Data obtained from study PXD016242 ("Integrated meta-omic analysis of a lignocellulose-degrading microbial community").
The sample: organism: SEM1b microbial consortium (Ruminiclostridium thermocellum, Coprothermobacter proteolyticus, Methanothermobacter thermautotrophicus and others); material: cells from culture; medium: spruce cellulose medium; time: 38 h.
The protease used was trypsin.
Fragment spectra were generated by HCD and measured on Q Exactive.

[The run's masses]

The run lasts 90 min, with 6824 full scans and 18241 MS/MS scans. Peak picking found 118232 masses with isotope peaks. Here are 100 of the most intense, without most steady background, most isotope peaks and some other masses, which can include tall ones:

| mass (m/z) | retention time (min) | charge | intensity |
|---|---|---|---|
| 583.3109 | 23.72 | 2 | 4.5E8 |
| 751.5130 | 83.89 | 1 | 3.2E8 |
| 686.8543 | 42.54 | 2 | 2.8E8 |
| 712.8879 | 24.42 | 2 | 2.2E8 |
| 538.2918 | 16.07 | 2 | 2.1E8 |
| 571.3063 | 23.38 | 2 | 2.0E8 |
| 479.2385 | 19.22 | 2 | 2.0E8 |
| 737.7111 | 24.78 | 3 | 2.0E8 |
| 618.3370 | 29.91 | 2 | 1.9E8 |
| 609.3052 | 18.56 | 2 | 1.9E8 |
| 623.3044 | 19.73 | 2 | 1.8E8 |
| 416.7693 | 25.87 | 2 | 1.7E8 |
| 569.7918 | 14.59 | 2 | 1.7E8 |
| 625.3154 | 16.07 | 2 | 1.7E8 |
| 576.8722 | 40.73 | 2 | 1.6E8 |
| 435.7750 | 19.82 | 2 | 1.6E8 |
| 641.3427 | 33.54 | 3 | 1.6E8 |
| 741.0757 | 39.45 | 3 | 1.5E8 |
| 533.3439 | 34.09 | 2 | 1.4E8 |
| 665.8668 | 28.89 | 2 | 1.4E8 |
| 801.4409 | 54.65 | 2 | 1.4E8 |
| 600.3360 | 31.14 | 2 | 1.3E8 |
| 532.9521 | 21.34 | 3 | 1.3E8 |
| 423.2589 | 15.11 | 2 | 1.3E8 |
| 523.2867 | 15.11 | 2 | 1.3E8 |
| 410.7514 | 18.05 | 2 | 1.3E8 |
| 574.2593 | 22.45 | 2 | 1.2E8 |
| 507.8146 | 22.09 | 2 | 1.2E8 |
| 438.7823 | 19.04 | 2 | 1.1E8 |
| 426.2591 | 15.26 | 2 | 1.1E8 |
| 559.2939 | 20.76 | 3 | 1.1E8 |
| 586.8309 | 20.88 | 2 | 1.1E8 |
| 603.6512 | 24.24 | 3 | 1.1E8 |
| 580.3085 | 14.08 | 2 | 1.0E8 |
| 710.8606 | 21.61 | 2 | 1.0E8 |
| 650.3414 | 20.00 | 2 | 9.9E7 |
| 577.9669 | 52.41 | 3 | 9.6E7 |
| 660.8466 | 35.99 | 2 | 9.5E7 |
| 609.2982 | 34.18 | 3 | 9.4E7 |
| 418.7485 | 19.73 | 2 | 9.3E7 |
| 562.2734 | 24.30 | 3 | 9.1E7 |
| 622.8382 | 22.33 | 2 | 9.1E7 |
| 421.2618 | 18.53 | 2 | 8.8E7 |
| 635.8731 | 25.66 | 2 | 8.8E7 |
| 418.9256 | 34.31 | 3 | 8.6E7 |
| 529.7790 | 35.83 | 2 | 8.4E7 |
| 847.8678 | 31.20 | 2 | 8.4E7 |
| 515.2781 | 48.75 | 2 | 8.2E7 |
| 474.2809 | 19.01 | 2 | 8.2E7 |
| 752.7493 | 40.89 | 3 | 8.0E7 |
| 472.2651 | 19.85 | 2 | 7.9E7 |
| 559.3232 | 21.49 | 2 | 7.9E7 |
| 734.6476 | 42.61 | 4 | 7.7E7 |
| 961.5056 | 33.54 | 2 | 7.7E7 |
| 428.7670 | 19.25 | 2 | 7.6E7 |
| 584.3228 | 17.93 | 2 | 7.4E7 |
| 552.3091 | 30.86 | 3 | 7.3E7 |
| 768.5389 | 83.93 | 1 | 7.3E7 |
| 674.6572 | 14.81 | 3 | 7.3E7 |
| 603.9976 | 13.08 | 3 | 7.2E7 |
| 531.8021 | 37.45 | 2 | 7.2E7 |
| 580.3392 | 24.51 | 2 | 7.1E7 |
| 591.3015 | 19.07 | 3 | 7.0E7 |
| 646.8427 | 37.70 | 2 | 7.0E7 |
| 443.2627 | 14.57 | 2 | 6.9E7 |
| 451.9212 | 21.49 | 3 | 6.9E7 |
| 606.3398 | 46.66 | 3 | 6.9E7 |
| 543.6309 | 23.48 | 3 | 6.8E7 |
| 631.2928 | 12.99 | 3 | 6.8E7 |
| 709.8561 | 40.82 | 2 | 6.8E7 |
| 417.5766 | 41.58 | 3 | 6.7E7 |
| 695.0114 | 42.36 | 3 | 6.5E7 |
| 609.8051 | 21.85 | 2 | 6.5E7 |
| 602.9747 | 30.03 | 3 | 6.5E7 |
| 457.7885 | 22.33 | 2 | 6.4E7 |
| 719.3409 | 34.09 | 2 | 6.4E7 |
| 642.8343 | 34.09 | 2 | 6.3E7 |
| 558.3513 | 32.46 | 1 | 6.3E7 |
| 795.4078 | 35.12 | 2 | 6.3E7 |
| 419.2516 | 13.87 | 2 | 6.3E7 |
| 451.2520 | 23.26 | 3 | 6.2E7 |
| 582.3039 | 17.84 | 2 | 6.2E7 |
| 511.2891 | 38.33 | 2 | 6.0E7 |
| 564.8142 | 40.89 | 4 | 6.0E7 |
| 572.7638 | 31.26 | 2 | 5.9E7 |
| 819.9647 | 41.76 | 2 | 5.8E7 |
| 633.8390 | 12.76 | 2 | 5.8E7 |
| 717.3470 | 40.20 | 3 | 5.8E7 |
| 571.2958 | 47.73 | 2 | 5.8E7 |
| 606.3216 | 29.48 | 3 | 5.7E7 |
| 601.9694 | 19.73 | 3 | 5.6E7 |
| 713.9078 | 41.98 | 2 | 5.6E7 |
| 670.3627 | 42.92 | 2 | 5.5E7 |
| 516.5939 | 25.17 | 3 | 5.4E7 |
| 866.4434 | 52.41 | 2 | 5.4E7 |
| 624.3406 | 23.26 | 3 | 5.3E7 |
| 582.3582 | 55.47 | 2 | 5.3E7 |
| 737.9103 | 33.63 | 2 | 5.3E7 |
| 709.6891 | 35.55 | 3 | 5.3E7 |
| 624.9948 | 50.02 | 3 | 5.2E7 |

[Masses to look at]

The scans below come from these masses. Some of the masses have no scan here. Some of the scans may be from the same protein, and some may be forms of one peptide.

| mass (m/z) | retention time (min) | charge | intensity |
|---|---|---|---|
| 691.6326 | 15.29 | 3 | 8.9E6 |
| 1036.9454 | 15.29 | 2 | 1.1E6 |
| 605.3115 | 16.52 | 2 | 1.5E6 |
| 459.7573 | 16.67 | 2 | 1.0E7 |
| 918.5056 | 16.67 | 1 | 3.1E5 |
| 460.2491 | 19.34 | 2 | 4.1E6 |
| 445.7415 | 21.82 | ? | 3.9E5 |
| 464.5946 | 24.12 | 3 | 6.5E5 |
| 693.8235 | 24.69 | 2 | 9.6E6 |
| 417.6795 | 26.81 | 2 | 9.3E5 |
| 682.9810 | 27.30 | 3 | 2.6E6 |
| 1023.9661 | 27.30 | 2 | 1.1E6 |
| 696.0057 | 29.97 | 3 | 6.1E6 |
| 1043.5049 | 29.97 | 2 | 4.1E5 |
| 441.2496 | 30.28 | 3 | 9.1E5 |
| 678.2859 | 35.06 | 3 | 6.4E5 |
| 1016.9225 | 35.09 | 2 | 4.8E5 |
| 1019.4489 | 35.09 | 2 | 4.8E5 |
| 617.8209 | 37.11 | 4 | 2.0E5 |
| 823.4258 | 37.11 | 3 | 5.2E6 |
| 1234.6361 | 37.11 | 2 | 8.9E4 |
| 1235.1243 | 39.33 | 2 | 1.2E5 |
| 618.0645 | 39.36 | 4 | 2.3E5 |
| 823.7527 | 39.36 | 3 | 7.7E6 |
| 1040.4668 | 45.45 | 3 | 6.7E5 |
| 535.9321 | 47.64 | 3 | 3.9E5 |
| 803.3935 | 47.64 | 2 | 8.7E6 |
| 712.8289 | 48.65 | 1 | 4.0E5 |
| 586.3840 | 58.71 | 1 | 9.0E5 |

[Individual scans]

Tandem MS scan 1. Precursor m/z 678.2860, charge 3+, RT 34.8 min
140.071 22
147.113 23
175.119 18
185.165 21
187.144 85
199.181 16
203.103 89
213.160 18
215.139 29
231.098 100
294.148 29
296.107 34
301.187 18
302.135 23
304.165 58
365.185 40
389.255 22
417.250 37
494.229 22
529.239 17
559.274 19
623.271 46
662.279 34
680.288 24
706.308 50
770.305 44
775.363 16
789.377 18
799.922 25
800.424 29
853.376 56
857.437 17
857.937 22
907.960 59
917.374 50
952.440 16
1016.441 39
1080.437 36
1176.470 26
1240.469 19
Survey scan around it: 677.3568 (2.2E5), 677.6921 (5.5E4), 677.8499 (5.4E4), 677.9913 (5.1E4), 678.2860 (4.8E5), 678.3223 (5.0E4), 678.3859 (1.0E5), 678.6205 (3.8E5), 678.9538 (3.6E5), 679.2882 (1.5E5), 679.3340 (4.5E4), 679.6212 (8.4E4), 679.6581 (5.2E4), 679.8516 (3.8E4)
Fragment matches: 147.113: y1; 294.148: y2; 365.185: y3; 494.229: y4; 770.305: y6; 917.374: y7; 1080.437: y8; 1240.469: y9; 231.098: b2; 302.135: b3; 623.271: b6; 680.288: b7; 301.187: y3-CH4SO; 559.274: y5-CH4SO; 706.308: y6-CH4SO; 853.376: y7-CH4SO; 1016.441: y8-CH4SO; 1176.470: y9-CH4SO; 662.279: b7-H2O; 775.363: b8-H2O; 203.103: a2
Candidate peptides:
- TEATGYGLC[+57.0215]YFM[+15.9949]EEAM[+15.9949]K: 0.99

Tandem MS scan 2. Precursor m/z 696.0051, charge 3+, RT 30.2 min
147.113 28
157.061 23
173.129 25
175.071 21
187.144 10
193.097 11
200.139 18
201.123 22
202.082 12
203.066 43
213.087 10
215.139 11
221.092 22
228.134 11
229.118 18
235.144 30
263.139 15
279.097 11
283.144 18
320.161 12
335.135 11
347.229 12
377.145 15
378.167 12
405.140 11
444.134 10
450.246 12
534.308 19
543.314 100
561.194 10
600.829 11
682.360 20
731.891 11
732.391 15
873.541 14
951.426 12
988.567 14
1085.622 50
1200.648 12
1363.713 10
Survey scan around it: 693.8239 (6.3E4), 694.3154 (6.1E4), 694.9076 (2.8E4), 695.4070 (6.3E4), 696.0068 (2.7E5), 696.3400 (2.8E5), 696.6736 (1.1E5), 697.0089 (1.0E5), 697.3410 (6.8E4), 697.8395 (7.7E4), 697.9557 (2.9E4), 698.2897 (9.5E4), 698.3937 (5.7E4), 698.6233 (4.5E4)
Fragment matches: 147.113: y1; 347.229: y3; 873.541: y8; 988.567: y9; 1085.622: y10; 543.314: y10 2+; 1200.648: y11; 600.829: y11 2+; 1363.713: y12; 682.360: y12 2+; 731.891: y13 2+; 203.066: b2; 534.308: y10-H2O 2+; 444.134: b5-NH3; 175.071: a2; 173.129: int. TV-CO; 193.097: int. GY-CO; 201.123: int. TV; 202.082: int. SN; 213.087: int. DP; 221.092: int. GY; 229.118: int. LD; 235.144: int. YV-CO; 263.139: int. YV; 279.097: int. YD; 320.161: int. GYV; 335.135: int. NGY; 378.167: int. VYD; 732.391: y13 2+ 13C
Candidate peptides:
- SDSNGYVYDPDGIKLDTVK: 0.99

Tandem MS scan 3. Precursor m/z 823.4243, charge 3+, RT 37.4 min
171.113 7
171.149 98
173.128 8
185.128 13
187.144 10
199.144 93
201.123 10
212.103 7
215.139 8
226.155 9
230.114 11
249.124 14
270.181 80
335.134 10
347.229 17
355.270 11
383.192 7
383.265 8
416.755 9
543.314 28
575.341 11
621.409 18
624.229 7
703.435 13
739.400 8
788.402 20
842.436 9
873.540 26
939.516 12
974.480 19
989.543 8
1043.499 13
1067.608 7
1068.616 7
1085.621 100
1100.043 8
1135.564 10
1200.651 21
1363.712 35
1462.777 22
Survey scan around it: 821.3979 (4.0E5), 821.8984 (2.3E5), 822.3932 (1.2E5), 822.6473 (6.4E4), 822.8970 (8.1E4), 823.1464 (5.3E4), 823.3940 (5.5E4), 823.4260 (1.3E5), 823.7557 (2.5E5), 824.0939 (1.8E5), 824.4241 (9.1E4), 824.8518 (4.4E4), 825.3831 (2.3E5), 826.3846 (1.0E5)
Compared with scan 2, the neutral mass is about 382.26 Da heavier. The peaks in common include scan 2's y3, y8, y10, y10 2+, y11 and y12.
Fragment matches: 347.229: y3; 575.341: y5; 703.435: y6; 873.540: y8; 1085.621: y10; 543.314: y10 2+; 1200.651: y11; 1363.712: y12; 1462.777: y13; 1043.499: y19 2+; 1100.043: y20 2+; 1135.564: y21 2+; 199.144: b2; 270.181: b3; 383.265: b4; 1067.608: y10-H2O; 171.149: a2; 355.270: a4; 171.113: int. VA; 173.128: int. LS-CO; 185.128: int. AL; 201.123: int. LS; 335.134: int. NGY; 383.192: int. PDGI; 1068.616: y10-H2O 13C
Candidate peptides:
- VVALSDSNGYVYDPDGIKLDTVK: 0.99

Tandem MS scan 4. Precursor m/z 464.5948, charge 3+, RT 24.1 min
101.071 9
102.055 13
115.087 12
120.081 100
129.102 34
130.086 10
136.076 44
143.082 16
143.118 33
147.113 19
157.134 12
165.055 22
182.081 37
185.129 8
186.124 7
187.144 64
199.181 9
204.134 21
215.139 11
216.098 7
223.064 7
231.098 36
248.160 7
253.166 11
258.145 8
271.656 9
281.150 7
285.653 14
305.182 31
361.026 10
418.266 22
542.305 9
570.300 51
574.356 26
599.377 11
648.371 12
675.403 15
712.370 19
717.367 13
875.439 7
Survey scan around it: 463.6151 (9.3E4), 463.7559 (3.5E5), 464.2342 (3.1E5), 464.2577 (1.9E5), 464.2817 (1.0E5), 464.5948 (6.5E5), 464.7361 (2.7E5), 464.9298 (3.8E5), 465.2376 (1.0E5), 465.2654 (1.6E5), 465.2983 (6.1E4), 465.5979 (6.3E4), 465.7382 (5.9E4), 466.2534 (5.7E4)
Fragment matches: 147.113: y1; 204.134: y2; 305.182: y3; 418.266: y4; 574.356: y6; 675.403: y7; 570.300: b4; 285.653: b4 2+; 717.367: b5; 875.439: b7; 129.102: y1-H2O; 130.086: y1-NH3; 186.124: y2-H2O; 143.118: a1; 542.305: a4; 187.144: int. LT-CO; 215.139: int. LT; 258.145: int. TGV; 102.055: immonium E; 120.081: immonium F
Candidate peptides:
- [+57.0215]-IRNEFTGVLTGK: 0.40
- IRNE[+57.0215]FTGVLTGK: 0.25
- another sequence or form: 0.35

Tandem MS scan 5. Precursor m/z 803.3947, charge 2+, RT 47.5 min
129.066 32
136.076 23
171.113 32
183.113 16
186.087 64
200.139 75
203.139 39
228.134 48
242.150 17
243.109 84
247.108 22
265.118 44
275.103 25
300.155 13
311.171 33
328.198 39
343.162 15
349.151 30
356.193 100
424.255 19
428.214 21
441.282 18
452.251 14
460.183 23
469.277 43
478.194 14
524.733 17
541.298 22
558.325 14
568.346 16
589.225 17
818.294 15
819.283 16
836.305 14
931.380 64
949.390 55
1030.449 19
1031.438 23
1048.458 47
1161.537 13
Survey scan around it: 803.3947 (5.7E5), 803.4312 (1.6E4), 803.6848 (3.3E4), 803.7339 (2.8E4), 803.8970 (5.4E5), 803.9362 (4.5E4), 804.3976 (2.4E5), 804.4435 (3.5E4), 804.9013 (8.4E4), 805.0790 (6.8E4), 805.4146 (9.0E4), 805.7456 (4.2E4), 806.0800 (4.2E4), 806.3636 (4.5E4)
Fragment matches: 203.139: y2; 558.325: y6; 478.194: b4; 836.305: b7; 949.390: b8; 1048.458: b9; 1161.537: b10; 300.155: y3-NH3; 428.214: y5-NH3; 541.298: y6-NH3; 275.103: b2-H2O; 460.183: b4-H2O; 589.225: b5-H2O; 818.294: b7-H2O; 819.283: b7-NH3; 931.380: b8-H2O; 1030.449: b9-H2O; 1031.438: b9-NH3; 265.118: a2; 129.066: int. GA; 171.113: int. LG; 186.087: int. GQ; 200.139: int. NL-CO; 228.134: int. NL; 242.150: int. LGA; 243.109: int. GAN; 343.162: int. DNL; 349.151: int. YGQ; 356.193: int. LGAN; 136.076: immonium Y
Candidate peptides:
- EYGQEDNLVLGANIA: 0.90

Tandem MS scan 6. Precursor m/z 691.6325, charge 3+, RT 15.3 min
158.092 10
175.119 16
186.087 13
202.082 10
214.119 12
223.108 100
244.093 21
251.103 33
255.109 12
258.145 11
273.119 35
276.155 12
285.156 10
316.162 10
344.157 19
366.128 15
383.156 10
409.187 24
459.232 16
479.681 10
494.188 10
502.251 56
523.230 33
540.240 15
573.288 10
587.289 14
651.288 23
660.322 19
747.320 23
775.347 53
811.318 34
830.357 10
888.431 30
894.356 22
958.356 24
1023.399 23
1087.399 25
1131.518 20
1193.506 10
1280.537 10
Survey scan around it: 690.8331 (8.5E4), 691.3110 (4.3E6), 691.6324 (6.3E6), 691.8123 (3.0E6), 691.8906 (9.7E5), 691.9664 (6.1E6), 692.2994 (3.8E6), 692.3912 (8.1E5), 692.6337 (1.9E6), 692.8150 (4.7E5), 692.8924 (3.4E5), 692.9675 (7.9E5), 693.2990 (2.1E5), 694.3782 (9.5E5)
Fragment matches: 175.119: y1; 409.187: y3; 523.230: y4; 651.288: y5; 811.318: y6; 958.356: y7; 479.681: y7 2+; 1087.399: y8; 273.119: b3; 344.157: b4; 158.092: y1-NH3; 459.232: y4-CH4SO; 587.289: y5-CH4SO; 747.320: y6-CH4SO; 894.356: y7-CH4SO; 1023.399: y8-CH4SO; 1193.506: y10-CH4SO; 1280.537: y11-CH4SO; 255.109: b3-H2O; 540.240: b7-NH3; 316.162: a4; 186.087: int. AGG; 214.119: int. GGV; 258.145: int. SGL; 285.156: int. AGGV
Candidate peptides:
- ASNAGGVATSGLEM[+15.9949]C[+57.0215]QNSM[+15.9949]R: 0.90
Looks chimeric with: SYDQIDSAPEEK [z=2] - 251.103: b2; 276.155: y2; 366.128: b3; 494.188: b4; 502.251: y4; 573.288: y5; 660.322: y6; 775.347: y7; 888.431: y8; 1131.518: y10

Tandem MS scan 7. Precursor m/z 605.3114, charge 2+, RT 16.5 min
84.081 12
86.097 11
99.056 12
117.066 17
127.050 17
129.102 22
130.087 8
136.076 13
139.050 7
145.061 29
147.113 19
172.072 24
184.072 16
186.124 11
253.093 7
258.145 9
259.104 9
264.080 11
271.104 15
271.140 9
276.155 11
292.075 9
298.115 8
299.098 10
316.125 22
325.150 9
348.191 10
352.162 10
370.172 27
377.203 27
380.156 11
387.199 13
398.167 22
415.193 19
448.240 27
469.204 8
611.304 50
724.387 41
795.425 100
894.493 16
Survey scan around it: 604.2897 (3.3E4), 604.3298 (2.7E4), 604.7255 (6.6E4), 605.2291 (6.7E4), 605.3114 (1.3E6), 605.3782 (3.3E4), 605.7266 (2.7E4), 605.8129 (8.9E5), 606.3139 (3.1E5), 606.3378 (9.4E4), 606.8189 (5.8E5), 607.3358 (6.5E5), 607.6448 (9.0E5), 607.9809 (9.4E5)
Fragment matches: 147.113: y1; 276.155: y2; 377.203: y3; 448.240: y4; 611.304: y5; 724.387: y6; 795.425: y7; 894.493: y8; 145.061: b2; 316.125: b4; 415.193: b5; 129.102: y1-H2O; 130.087: y1-NH3; 258.145: y2-H2O; 127.050: b2-H2O; 184.072: b3-H2O; 298.115: b4-H2O; 299.098: b4-NH3; 398.167: b5-NH3; 469.204: b6-NH3; 117.066: a2; 387.199: a5; 172.072: int. GN; 259.104: int. SGN; 271.140: int. GNV; 348.191: int. AIY; 84.081: immonium K-NH3; 86.097: immonium L/I; 136.076: immonium Y
Candidate peptides:
- GSGNVAIYATEK: 0.99

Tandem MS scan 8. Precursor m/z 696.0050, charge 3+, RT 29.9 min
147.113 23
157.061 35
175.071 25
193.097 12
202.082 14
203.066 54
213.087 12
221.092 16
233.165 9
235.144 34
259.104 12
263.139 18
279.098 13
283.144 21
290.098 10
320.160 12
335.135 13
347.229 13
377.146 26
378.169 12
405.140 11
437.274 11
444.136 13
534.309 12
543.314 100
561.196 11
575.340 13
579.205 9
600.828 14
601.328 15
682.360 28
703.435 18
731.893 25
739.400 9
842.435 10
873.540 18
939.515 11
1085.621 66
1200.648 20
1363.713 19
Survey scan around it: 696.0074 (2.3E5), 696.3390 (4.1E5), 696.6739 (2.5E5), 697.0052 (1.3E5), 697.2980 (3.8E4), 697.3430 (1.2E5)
The same precursor as scan 2 and at about the same time. Shared peaks include scan 2's y8, y10, y10 2+, y11, y11 2+, y12, y12 2+ and y13 2+.
Fragment matches: 147.113: y1; 347.229: y3; 575.340: y5; 703.435: y6; 873.540: y8; 437.274: y8 2+; 1085.621: y10; 543.314: y10 2+; 1200.648: y11; 600.828: y11 2+; 1363.713: y12; 682.360: y12 2+; 731.893: y13 2+; 203.066: b2; 290.098: b3; 534.309: y10-H2O 2+; 444.136: b5-NH3; 175.071: a2; 193.097: int. GY-CO; 202.082: int. SN; 213.087: int. DP; 221.092: int. GY; 235.144: int. YV-CO; 259.104: int. SNG; 263.139: int. YV; 279.098: int. YD; 320.160: int. GYV; 335.135: int. NGY; 378.169: int. VYD; 601.328: y11 2+ 13C
Candidate peptides:
- SDSNGYVYDPDGIKLDTVK: 0.99

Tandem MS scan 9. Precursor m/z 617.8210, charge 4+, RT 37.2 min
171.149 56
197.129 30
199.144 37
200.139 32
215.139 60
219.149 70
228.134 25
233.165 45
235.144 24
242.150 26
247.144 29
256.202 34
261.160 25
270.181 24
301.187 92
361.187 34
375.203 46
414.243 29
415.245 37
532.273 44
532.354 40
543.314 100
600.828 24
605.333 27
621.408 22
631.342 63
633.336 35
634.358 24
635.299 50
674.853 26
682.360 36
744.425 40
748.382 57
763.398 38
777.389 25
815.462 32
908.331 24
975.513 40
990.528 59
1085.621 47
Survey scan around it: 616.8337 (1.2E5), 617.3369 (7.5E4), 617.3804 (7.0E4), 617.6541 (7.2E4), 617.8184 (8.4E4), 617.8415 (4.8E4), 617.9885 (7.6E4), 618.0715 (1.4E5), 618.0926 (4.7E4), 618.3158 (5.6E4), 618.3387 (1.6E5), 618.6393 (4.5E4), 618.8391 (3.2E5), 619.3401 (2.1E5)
Same neutral mass as scan 3, in a different charge state and at about the same time. Recurring here: that scan's b2, b3, y10 and y10 2+.
Fragment matches: 1085.621: y10; 543.314: y10 2+; 600.828: y11 2+; 682.360: y12 2+; 199.144: b2; 270.181: b3; 171.149: a2
Candidate peptides:
- VVALSDSNGYVYDPDGIKLDTVK: 0.60
- another sequence or form: 0.40

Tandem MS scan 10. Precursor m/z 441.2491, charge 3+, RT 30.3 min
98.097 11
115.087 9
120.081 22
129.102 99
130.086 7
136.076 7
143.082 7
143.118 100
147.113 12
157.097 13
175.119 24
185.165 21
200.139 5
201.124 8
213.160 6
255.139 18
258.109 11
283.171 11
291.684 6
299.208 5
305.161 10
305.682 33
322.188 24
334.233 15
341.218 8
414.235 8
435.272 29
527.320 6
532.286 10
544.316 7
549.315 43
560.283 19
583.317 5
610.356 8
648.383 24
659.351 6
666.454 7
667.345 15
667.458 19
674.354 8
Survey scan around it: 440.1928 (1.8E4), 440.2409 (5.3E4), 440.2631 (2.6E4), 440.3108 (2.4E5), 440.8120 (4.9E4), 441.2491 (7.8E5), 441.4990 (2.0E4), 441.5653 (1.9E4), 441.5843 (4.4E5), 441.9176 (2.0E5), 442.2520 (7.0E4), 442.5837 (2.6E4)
Fragment matches: 175.119: y1; 322.188: y2; 435.272: y3; 549.315: y4; 648.383: y5; 299.208: b2; 414.235: b3; 527.320: b4; 674.354: b5; 305.161: y2-NH3; 532.286: y4-NH3; 610.356: b5-CH4SO; 143.118: a1; 120.081: immonium F
Candidate peptides:
- [+57.0215]-LKDIM[+15.9949]VNIFR: 0.35
- LK[+57.0215]DIM[+15.9949]VNIFR: 0.35
- another sequence or form: 0.30

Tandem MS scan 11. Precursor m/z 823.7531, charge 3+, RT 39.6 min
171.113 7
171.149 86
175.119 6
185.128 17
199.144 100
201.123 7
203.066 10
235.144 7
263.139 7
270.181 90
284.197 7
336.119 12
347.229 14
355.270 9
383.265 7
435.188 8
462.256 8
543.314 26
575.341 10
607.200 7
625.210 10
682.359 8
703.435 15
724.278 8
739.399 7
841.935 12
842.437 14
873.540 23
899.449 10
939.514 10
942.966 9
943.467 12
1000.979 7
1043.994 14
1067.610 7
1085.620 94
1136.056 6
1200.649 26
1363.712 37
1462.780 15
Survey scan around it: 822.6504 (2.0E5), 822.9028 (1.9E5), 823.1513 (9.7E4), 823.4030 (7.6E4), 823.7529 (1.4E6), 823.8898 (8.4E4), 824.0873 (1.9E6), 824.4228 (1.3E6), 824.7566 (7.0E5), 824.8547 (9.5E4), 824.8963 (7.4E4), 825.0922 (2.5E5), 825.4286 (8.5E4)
Relative to scan 3, the neutral mass is about 0.99 Da heavier. Recurring here: that scan's y5, y6, y8, y10, y10 2+, y11, y12 and y13. Moved by the same mass, divided by the ion's charge: scan 3's y19 2+ to 1043.994, y21 2+ to 1136.056.
Fragment matches: 347.229: y3; 462.256: y4; 575.341: y5; 703.435: y6; 873.540: y8; 1085.620: y10; 543.314: y10 2+; 1200.649: y11; 1363.712: y12; 682.359: y12 2+; 1462.780: y13; 841.935: y15 2+; 899.449: y16 2+; 942.966: y17 2+; 1043.994: y19 2+; 1136.056: y21 2+; 199.144: b2; 270.181: b3; 383.265: b4; 1067.610: y10-H2O; 171.149: a2; 355.270: a4; 171.113: int. VA; 185.128: int. AL; 201.123: int. LS; 203.066: int. SD; 235.144: int. YV-CO; 263.139: int. YV; 284.197: int. VAL; 336.119: int. N[+0.9840]GY; 435.188: int. N[+0.9840]GYV; 842.437: y15 2+ 13C; 943.467: y17 2+ 13C
Candidate peptides:
- VVALSDSN[+0.9840]GYVYDPDGIKLDTVK: 0.98

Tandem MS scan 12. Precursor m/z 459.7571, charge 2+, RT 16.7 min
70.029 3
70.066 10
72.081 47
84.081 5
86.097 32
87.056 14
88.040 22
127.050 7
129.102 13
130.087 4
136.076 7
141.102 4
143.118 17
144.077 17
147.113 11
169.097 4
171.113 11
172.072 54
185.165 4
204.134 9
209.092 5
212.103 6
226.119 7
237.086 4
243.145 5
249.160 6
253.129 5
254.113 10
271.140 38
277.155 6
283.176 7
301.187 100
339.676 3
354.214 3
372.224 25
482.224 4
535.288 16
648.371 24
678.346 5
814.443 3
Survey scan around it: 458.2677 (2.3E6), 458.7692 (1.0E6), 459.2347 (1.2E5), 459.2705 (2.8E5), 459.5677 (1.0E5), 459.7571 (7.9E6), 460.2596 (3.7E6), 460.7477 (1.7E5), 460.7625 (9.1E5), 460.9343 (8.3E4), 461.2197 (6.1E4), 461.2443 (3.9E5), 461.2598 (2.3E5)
Fragment matches: 147.113: y1; 204.134: y2; 301.187: y3; 372.224: y4; 535.288: y5; 648.371: y6; 172.072: b2; 271.140: b3; 129.102: y1-H2O; 130.087: y1-NH3; 283.176: y3-H2O; 354.214: y4-H2O; 253.129: b3-H2O; 254.113: b3-NH3; 87.056: a1; 144.077: a2; 243.145: a3; 141.102: int. AP-CO; 169.097: int. AP; 226.119: int. APG; 249.160: int. LY-CO; 277.155: int. LY; 70.066: immonium P; 72.081: immonium V; 84.081: immonium K-NH3; 86.097: immonium L/I; 136.076: immonium Y
Candidate peptides:
- NGVLYAPGK: 0.99

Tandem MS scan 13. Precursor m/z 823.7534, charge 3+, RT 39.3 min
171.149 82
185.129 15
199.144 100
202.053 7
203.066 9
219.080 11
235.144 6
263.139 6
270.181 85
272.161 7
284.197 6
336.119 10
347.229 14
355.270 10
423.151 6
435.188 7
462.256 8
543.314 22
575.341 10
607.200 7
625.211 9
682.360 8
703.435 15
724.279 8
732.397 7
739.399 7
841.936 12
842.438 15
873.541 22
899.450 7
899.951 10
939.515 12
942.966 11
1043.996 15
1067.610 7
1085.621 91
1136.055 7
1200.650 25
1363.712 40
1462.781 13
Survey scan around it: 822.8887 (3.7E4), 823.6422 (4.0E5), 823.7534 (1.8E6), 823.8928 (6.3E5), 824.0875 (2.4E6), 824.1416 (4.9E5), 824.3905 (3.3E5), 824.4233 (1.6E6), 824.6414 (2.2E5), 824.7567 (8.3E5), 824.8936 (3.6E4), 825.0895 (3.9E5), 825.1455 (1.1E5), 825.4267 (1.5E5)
Same precursor as scan 11 and at about the same time. The peaks in common include that scan's y12, y12 2+, y13, y15 2+, y16 2+, y17 2+, y19 2+ and y21 2+.
Fragment matches: 347.229: y3; 462.256: y4; 575.341: y5; 703.435: y6; 873.541: y8; 1085.621: y10; 543.314: y10 2+; 1200.650: y11; 1363.712: y12; 682.360: y12 2+; 1462.781: y13; 841.936: y15 2+; 899.450: y16 2+; 942.966: y17 2+; 1043.996: y19 2+; 1136.055: y21 2+; 199.144: b2; 270.181: b3; 1067.610: y10-H2O; 171.149: a2; 185.129: int. AL; 203.066: int. SD; 235.144: int. YV-CO; 263.139: int. YV; 272.161: int. ALS; 284.197: int. VAL; 336.119: int. N[+0.9840]GY; 355.270: int. IKL; 423.151: int. SN[+0.9840]GY; 435.188: int. N[+0.9840]GYV; 842.438: y15 2+ 13C; 899.951: y16 2+ 13C
Candidate peptides:
- VVALSDSN[+0.9840]GYVYDPDGIKLDTVK: 0.98

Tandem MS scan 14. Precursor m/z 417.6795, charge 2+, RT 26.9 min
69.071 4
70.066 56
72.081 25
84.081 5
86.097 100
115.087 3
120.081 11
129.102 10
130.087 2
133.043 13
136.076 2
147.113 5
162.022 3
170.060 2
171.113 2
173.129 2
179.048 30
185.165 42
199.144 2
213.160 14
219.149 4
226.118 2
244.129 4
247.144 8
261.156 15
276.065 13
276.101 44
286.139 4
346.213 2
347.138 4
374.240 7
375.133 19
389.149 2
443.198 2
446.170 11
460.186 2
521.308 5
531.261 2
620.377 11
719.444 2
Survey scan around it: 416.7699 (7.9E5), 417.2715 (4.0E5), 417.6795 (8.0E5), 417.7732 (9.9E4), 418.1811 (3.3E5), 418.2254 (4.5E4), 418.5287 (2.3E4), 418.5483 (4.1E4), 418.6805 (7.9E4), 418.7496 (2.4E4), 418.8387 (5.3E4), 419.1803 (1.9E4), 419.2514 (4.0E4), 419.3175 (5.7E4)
Fragment matches: 179.048: y1; 276.101: y2; 276.065: b2; 375.133: b3; 446.170: b4; 133.043: a1; 347.138: a3; 171.113: int. VA; 286.139: int. DVA; 70.066: immonium P; 72.081: immonium V; 86.097: immonium L/I
Candidate peptides:
- C[+57.0215]DVALPC[+57.0215]: 0.95

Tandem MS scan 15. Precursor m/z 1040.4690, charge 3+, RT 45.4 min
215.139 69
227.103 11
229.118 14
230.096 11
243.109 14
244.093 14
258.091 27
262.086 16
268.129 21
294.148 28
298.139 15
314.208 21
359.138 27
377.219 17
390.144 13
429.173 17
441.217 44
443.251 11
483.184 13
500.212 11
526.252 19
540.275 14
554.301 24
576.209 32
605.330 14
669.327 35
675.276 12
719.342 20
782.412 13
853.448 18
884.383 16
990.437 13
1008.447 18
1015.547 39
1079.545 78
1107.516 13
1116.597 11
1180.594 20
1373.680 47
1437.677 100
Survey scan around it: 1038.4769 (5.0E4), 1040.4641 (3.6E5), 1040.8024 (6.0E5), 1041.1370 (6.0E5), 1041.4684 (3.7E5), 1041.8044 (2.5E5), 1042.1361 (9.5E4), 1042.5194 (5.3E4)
Fragment matches: 294.148: y2; 441.217: y3; 554.301: y4; 669.327: y5; 782.412: y6; 853.448: y7; 1079.545: y9; 540.275: y9 2+; 1180.594: y10; 1437.677: y12; 719.342: y12 2+; 215.139: b2; 314.208: b3; 443.251: b4; 1008.447: b9; 1107.516: b10; 377.219: y3-CH4SO; 605.330: y5-CH4SO; 1015.547: y9-CH4SO; 1116.597: y10-CH4SO; 1373.680: y12-CH4SO; 990.437: b9-H2O; 227.103: int. PE; 229.118: int. VE; 230.096: int. PC[+57.0215]-CO; 243.109: int. GAN; 244.093: int. EN; 258.091: int. PC[+57.0215]; 262.086: int. NM[+15.9949]; 298.139: int. PEA; 359.138: int. NM[+15.9949]P; 390.144: int. GANM[+15.9949]; 526.252: int. PEAID
Candidate peptides:
- TLVENGC[+57.0215]YAVGEGANM[+15.9949]PC[+57.0215]TPEAIDIFM[+15.9949]K: 0.99

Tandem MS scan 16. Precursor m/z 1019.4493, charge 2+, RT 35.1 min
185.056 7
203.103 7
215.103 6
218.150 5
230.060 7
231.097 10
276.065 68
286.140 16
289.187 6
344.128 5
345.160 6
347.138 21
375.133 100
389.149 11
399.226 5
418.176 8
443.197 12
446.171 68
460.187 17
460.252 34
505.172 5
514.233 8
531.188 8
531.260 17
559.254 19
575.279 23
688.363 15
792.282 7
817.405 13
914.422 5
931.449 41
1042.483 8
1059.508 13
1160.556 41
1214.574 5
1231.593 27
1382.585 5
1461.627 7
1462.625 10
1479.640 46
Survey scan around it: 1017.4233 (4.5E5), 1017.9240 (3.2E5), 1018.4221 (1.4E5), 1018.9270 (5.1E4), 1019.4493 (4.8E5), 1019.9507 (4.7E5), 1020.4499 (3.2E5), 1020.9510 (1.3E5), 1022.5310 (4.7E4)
Against scan 14, this peptide measures about 1203.54 Da heavier. The peaks in common include scan 14's b2, b3 and b4. Shifted by that mass: scan 14's y1 to 1382.585 (y13 here), y2 to 1479.640 (y14 here).
Fragment matches: 218.150: y2; 289.187: y3; 460.252: y5; 575.279: y6; 688.363: y7; 817.405: y8; 931.449: y9; 1059.508: y10; 1160.556: y11; 1231.593: y12; 1382.585: y13; 1479.640: y14; 276.065: b2; 375.133: b3; 446.171: b4; 559.254: b5; 914.422: y9-NH3; 1042.483: y10-NH3; 1214.574: y12-NH3; 1461.627: y14-H2O; 1462.625: y14-NH3; 347.138: a3; 418.176: a4; 531.260: a5; 215.103: int. DV; 286.140: int. DVA; 399.226: int. DVAL
Candidate peptides:
- C[+57.0215]DVALPC[+47.9847]ATQNELDGNAAK: 0.90

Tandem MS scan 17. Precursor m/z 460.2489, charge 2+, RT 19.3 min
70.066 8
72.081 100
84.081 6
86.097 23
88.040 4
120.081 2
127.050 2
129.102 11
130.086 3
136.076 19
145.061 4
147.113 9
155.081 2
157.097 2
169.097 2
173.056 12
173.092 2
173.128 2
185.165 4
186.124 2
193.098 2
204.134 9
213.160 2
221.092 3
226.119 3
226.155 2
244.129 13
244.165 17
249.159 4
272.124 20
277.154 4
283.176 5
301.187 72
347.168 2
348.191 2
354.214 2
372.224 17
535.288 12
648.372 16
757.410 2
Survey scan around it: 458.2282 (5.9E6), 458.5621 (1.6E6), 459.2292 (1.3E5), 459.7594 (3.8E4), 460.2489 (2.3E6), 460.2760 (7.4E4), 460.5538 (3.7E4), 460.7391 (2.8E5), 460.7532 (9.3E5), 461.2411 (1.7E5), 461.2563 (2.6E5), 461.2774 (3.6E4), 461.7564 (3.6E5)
Compared with scan 12, this peptide measures about 0.98 Da heavier. The peaks in common include scan 12's y1, y2, y3, y4, y5 and y6. Shifted by that mass: scan 12's b2 to 173.056, b3 to 272.124.
Fragment matches: 147.113: y1; 204.134: y2; 301.187: y3; 372.224: y4; 535.288: y5; 648.372: y6; 173.056: b2; 272.124: b3; 129.102: y1-H2O; 130.086: y1-NH3; 186.124: y2-H2O; 283.176: y3-H2O; 354.214: y4-H2O; 88.040: a1; 145.061: a2; 244.129: a3; 155.081: int. PG; 157.097: int. GV; 169.097: int. AP; 185.165: int. VL-CO; 213.160: int. VL; 226.119: int. APG; 249.159: int. LY-CO; 277.154: int. LY; 348.191: int. LYA; 70.066: immonium P; 72.081: immonium V; 84.081: immonium K-NH3; 86.097: immonium L/I; 136.076: immonium Y
Candidate peptides:
- N[+0.9840]GVLYAPGK: 0.98

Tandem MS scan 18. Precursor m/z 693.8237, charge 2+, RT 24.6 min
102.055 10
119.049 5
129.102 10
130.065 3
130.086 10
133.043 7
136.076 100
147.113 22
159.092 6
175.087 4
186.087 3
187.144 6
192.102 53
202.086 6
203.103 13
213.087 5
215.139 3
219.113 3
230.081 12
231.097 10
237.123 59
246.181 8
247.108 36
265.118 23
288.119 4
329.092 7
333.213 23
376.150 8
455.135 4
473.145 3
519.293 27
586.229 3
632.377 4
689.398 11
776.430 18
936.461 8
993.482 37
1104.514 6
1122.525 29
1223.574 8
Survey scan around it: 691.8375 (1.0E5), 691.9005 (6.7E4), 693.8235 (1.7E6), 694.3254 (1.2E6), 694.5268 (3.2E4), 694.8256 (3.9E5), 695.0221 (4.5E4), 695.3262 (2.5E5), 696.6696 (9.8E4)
Fragment matches: 147.113: y1; 246.181: y2; 333.213: y3; 519.293: y4; 632.377: y5; 689.398: y6; 776.430: y7; 936.461: y8; 993.482: y9; 1122.525: y10; 1223.574: y11; 265.118: b2; 129.102: y1-H2O; 130.086: y1-NH3; 1104.514: y10-H2O; 247.108: b2-H2O; 376.150: b3-H2O; 237.123: a2; 203.103: int. TE-CO; 213.087: int. TE-H2O; 231.097: int. TE; 288.119: int. TEG; 102.055: immonium E; 133.043: immonium C(cam); 136.076: immonium Y; 159.092: immonium W
Candidate peptides:
- YTEGC[+57.0215]SGIWSVK: 0.99

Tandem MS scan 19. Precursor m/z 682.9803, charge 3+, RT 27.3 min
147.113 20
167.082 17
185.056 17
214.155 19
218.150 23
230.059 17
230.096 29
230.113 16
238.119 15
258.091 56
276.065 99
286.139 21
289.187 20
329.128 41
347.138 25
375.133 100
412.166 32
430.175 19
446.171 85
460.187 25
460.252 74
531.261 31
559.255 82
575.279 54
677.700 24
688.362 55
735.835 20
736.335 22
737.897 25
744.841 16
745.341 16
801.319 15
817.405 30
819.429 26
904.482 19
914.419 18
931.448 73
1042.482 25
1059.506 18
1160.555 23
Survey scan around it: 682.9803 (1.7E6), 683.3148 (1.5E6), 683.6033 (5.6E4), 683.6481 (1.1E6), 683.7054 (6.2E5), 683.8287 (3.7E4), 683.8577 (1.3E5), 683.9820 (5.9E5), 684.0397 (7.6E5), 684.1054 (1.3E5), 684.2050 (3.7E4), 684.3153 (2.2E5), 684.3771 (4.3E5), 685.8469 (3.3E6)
Relative to scan 16, the neutral mass is about 9.04 Da heavier. The peaks in common include scan 16's y3, y5, y6, y7, y8, y9, y10 and y11.
Fragment matches: 147.113: y1; 218.150: y2; 289.187: y3; 460.252: y5; 575.279: y6; 688.362: y7; 817.405: y8; 931.448: y9; 1059.506: y10; 1160.555: y11; 744.841: y14 2+; 276.065: b2; 375.133: b3; 446.171: b4; 559.255: b5; 914.419: y9-NH3; 1042.482: y10-NH3; 735.835: y14-H2O 2+; 736.335: y14-NH3 2+; 347.138: a3; 531.261: a5; 230.096: int. PC[+57.0215]-CO; 230.113: int. TQ; 258.091: int. PC[+57.0215]; 286.139: int. DVA; 329.128: int. PC[+57.0215]A; 430.175: int. PC[+57.0215]AT; 745.341: y14 2+ 13C
Candidate peptides:
- C[+57.0215]DVALPC[+57.0215]ATQNELDGNAAK: 0.99

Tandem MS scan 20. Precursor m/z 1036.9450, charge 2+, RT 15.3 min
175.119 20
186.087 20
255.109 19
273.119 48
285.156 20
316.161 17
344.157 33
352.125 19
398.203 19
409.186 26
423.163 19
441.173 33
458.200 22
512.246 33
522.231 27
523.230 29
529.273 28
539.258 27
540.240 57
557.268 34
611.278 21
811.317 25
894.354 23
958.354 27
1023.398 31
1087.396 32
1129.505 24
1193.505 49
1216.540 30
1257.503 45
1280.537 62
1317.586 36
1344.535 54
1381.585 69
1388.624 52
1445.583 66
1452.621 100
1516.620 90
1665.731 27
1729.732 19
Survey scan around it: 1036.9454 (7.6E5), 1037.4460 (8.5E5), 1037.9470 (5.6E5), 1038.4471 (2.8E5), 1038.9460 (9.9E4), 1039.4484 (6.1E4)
Same neutral mass as scan 6, at another charge and at about the same time. Recurring here: scan 6's b3, b4, y1, y3, y4, y6, y7 and y8.
Fragment matches: 175.119: y1; 409.186: y3; 523.230: y4; 811.317: y6; 958.354: y7; 1087.396: y8; 1257.503: y10; 1344.535: y11; 1445.583: y12; 1516.620: y13; 1729.732: y16; 273.119: b3; 344.157: b4; 458.200: b6; 557.268: b7; 894.354: y7-CH4SO; 1023.398: y8-CH4SO; 1193.505: y10-CH4SO; 1280.537: y11-CH4SO; 1381.585: y12-CH4SO; 1452.621: y13-CH4SO; 1665.731: y16-CH4SO; 255.109: b3-H2O; 441.173: b6-NH3; 539.258: b7-H2O; 540.240: b7-NH3; 611.278: b8-NH3; 316.161: a4; 529.273: a7; 186.087: int. NA; 285.156: int. AGGV
Candidate peptides:
- ASNAGGVATSGLEM[+15.9949]C[+57.0215]QNSM[+15.9949]R: 0.99

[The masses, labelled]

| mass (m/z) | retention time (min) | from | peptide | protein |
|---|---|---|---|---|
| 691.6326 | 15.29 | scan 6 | ASNAGGVATSGLEM[+15.9949]C[+57.0215]QNSM[+15.9949]R | Glutamate dehydrogenase (A3DCD3) |
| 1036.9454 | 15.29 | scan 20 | ASNAGGVATSGLEM[+15.9949]C[+57.0215]QNSM[+15.9949]R | Glutamate dehydrogenase (A3DCD3) |
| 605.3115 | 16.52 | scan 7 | GSGNVAIYATEK | Glutamate dehydrogenase (A3DCD3) |
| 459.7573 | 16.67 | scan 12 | NGVLYAPGK | Glutamate dehydrogenase (A3DCD3) |
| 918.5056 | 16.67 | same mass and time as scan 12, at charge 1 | NGVLYAPGK | Glutamate dehydrogenase (A3DCD3) |
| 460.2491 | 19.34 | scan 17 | N[+0.9840]GVLYAPGK | Glutamate dehydrogenase (A3DCD3) |
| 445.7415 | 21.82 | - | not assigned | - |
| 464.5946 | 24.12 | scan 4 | [+57.0215]-IRNEFTGVLTGK (only a guess) | Glutamate dehydrogenase (A3DCD3), if the peptide is right |
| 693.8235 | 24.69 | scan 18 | YTEGC[+57.0215]SGIWSVK | Glutamate dehydrogenase (A3DCD3) |
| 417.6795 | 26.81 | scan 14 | C[+57.0215]DVALPC[+57.0215] | Glutamate dehydrogenase (A3DCD3) |
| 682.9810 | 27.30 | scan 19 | C[+57.0215]DVALPC[+57.0215]ATQNELDGNAAK | Glutamate dehydrogenase (A3DCD3) |
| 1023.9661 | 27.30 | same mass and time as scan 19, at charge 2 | C[+57.0215]DVALPC[+57.0215]ATQNELDGNAAK | Glutamate dehydrogenase (A3DCD3) |
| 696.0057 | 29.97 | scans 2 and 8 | SDSNGYVYDPDGIKLDTVK | Glutamate dehydrogenase (A3DCD3) |
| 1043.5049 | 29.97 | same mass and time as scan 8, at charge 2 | SDSNGYVYDPDGIKLDTVK | Glutamate dehydrogenase (A3DCD3) |
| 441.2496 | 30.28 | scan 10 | [+57.0215]-LKDIM[+15.9949]VNIFR (only a guess) | Glutamate dehydrogenase (A3DCD3), if the peptide is right |
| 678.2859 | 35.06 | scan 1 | TEATGYGLC[+57.0215]YFM[+15.9949]EEAM[+15.9949]K | Glutamate dehydrogenase (A3DCD3) |
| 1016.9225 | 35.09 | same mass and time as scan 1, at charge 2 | TEATGYGLC[+57.0215]YFM[+15.9949]EEAM[+15.9949]K | Glutamate dehydrogenase (A3DCD3) |
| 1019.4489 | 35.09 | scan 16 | C[+57.0215]DVALPC[+47.9847]ATQNELDGNAAK | Glutamate dehydrogenase (A3DCD3) |
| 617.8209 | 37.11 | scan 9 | VVALSDSNGYVYDPDGIKLDTVK (uncertain) | Glutamate dehydrogenase (A3DCD3), if the peptide is right |
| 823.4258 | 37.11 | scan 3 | VVALSDSNGYVYDPDGIKLDTVK | Glutamate dehydrogenase (A3DCD3) |
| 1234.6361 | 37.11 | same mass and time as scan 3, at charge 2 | VVALSDSNGYVYDPDGIKLDTVK | Glutamate dehydrogenase (A3DCD3) |
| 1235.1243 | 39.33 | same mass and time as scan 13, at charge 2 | VVALSDSN[+0.9840]GYVYDPDGIKLDTVK | Glutamate dehydrogenase (A3DCD3) |
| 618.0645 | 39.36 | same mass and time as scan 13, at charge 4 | VVALSDSN[+0.9840]GYVYDPDGIKLDTVK | Glutamate dehydrogenase (A3DCD3) |
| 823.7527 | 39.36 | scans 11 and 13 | VVALSDSN[+0.9840]GYVYDPDGIKLDTVK | Glutamate dehydrogenase (A3DCD3) |
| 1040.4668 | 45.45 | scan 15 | TLVENGC[+57.0215]YAVGEGANM[+15.9949]PC[+57.0215]TPEAIDIFM[+15.9949]K | Glutamate dehydrogenase (A3DCD3) |
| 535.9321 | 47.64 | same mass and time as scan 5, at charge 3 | EYGQEDNLVLGANIA | Glutamate dehydrogenase (A3DCD3) |
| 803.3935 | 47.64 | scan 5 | EYGQEDNLVLGANIA | Glutamate dehydrogenase (A3DCD3) |
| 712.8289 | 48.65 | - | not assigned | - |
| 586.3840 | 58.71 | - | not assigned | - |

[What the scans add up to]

- Scans 1, 2, 3, 5, 6, 7, 8, 11, 12, 13, 14, 15, 16, 17, 18, 19 and 20: 11 peptides of Glutamate dehydrogenase (Cthe_0374, A3DCD3, Acetivibrio thermocellus). These scans cover residues 205-221, 237-248, 256-278, 300-387 and 416-430 of its 444 residues. Scans 4, 9 and 10 may belong here too.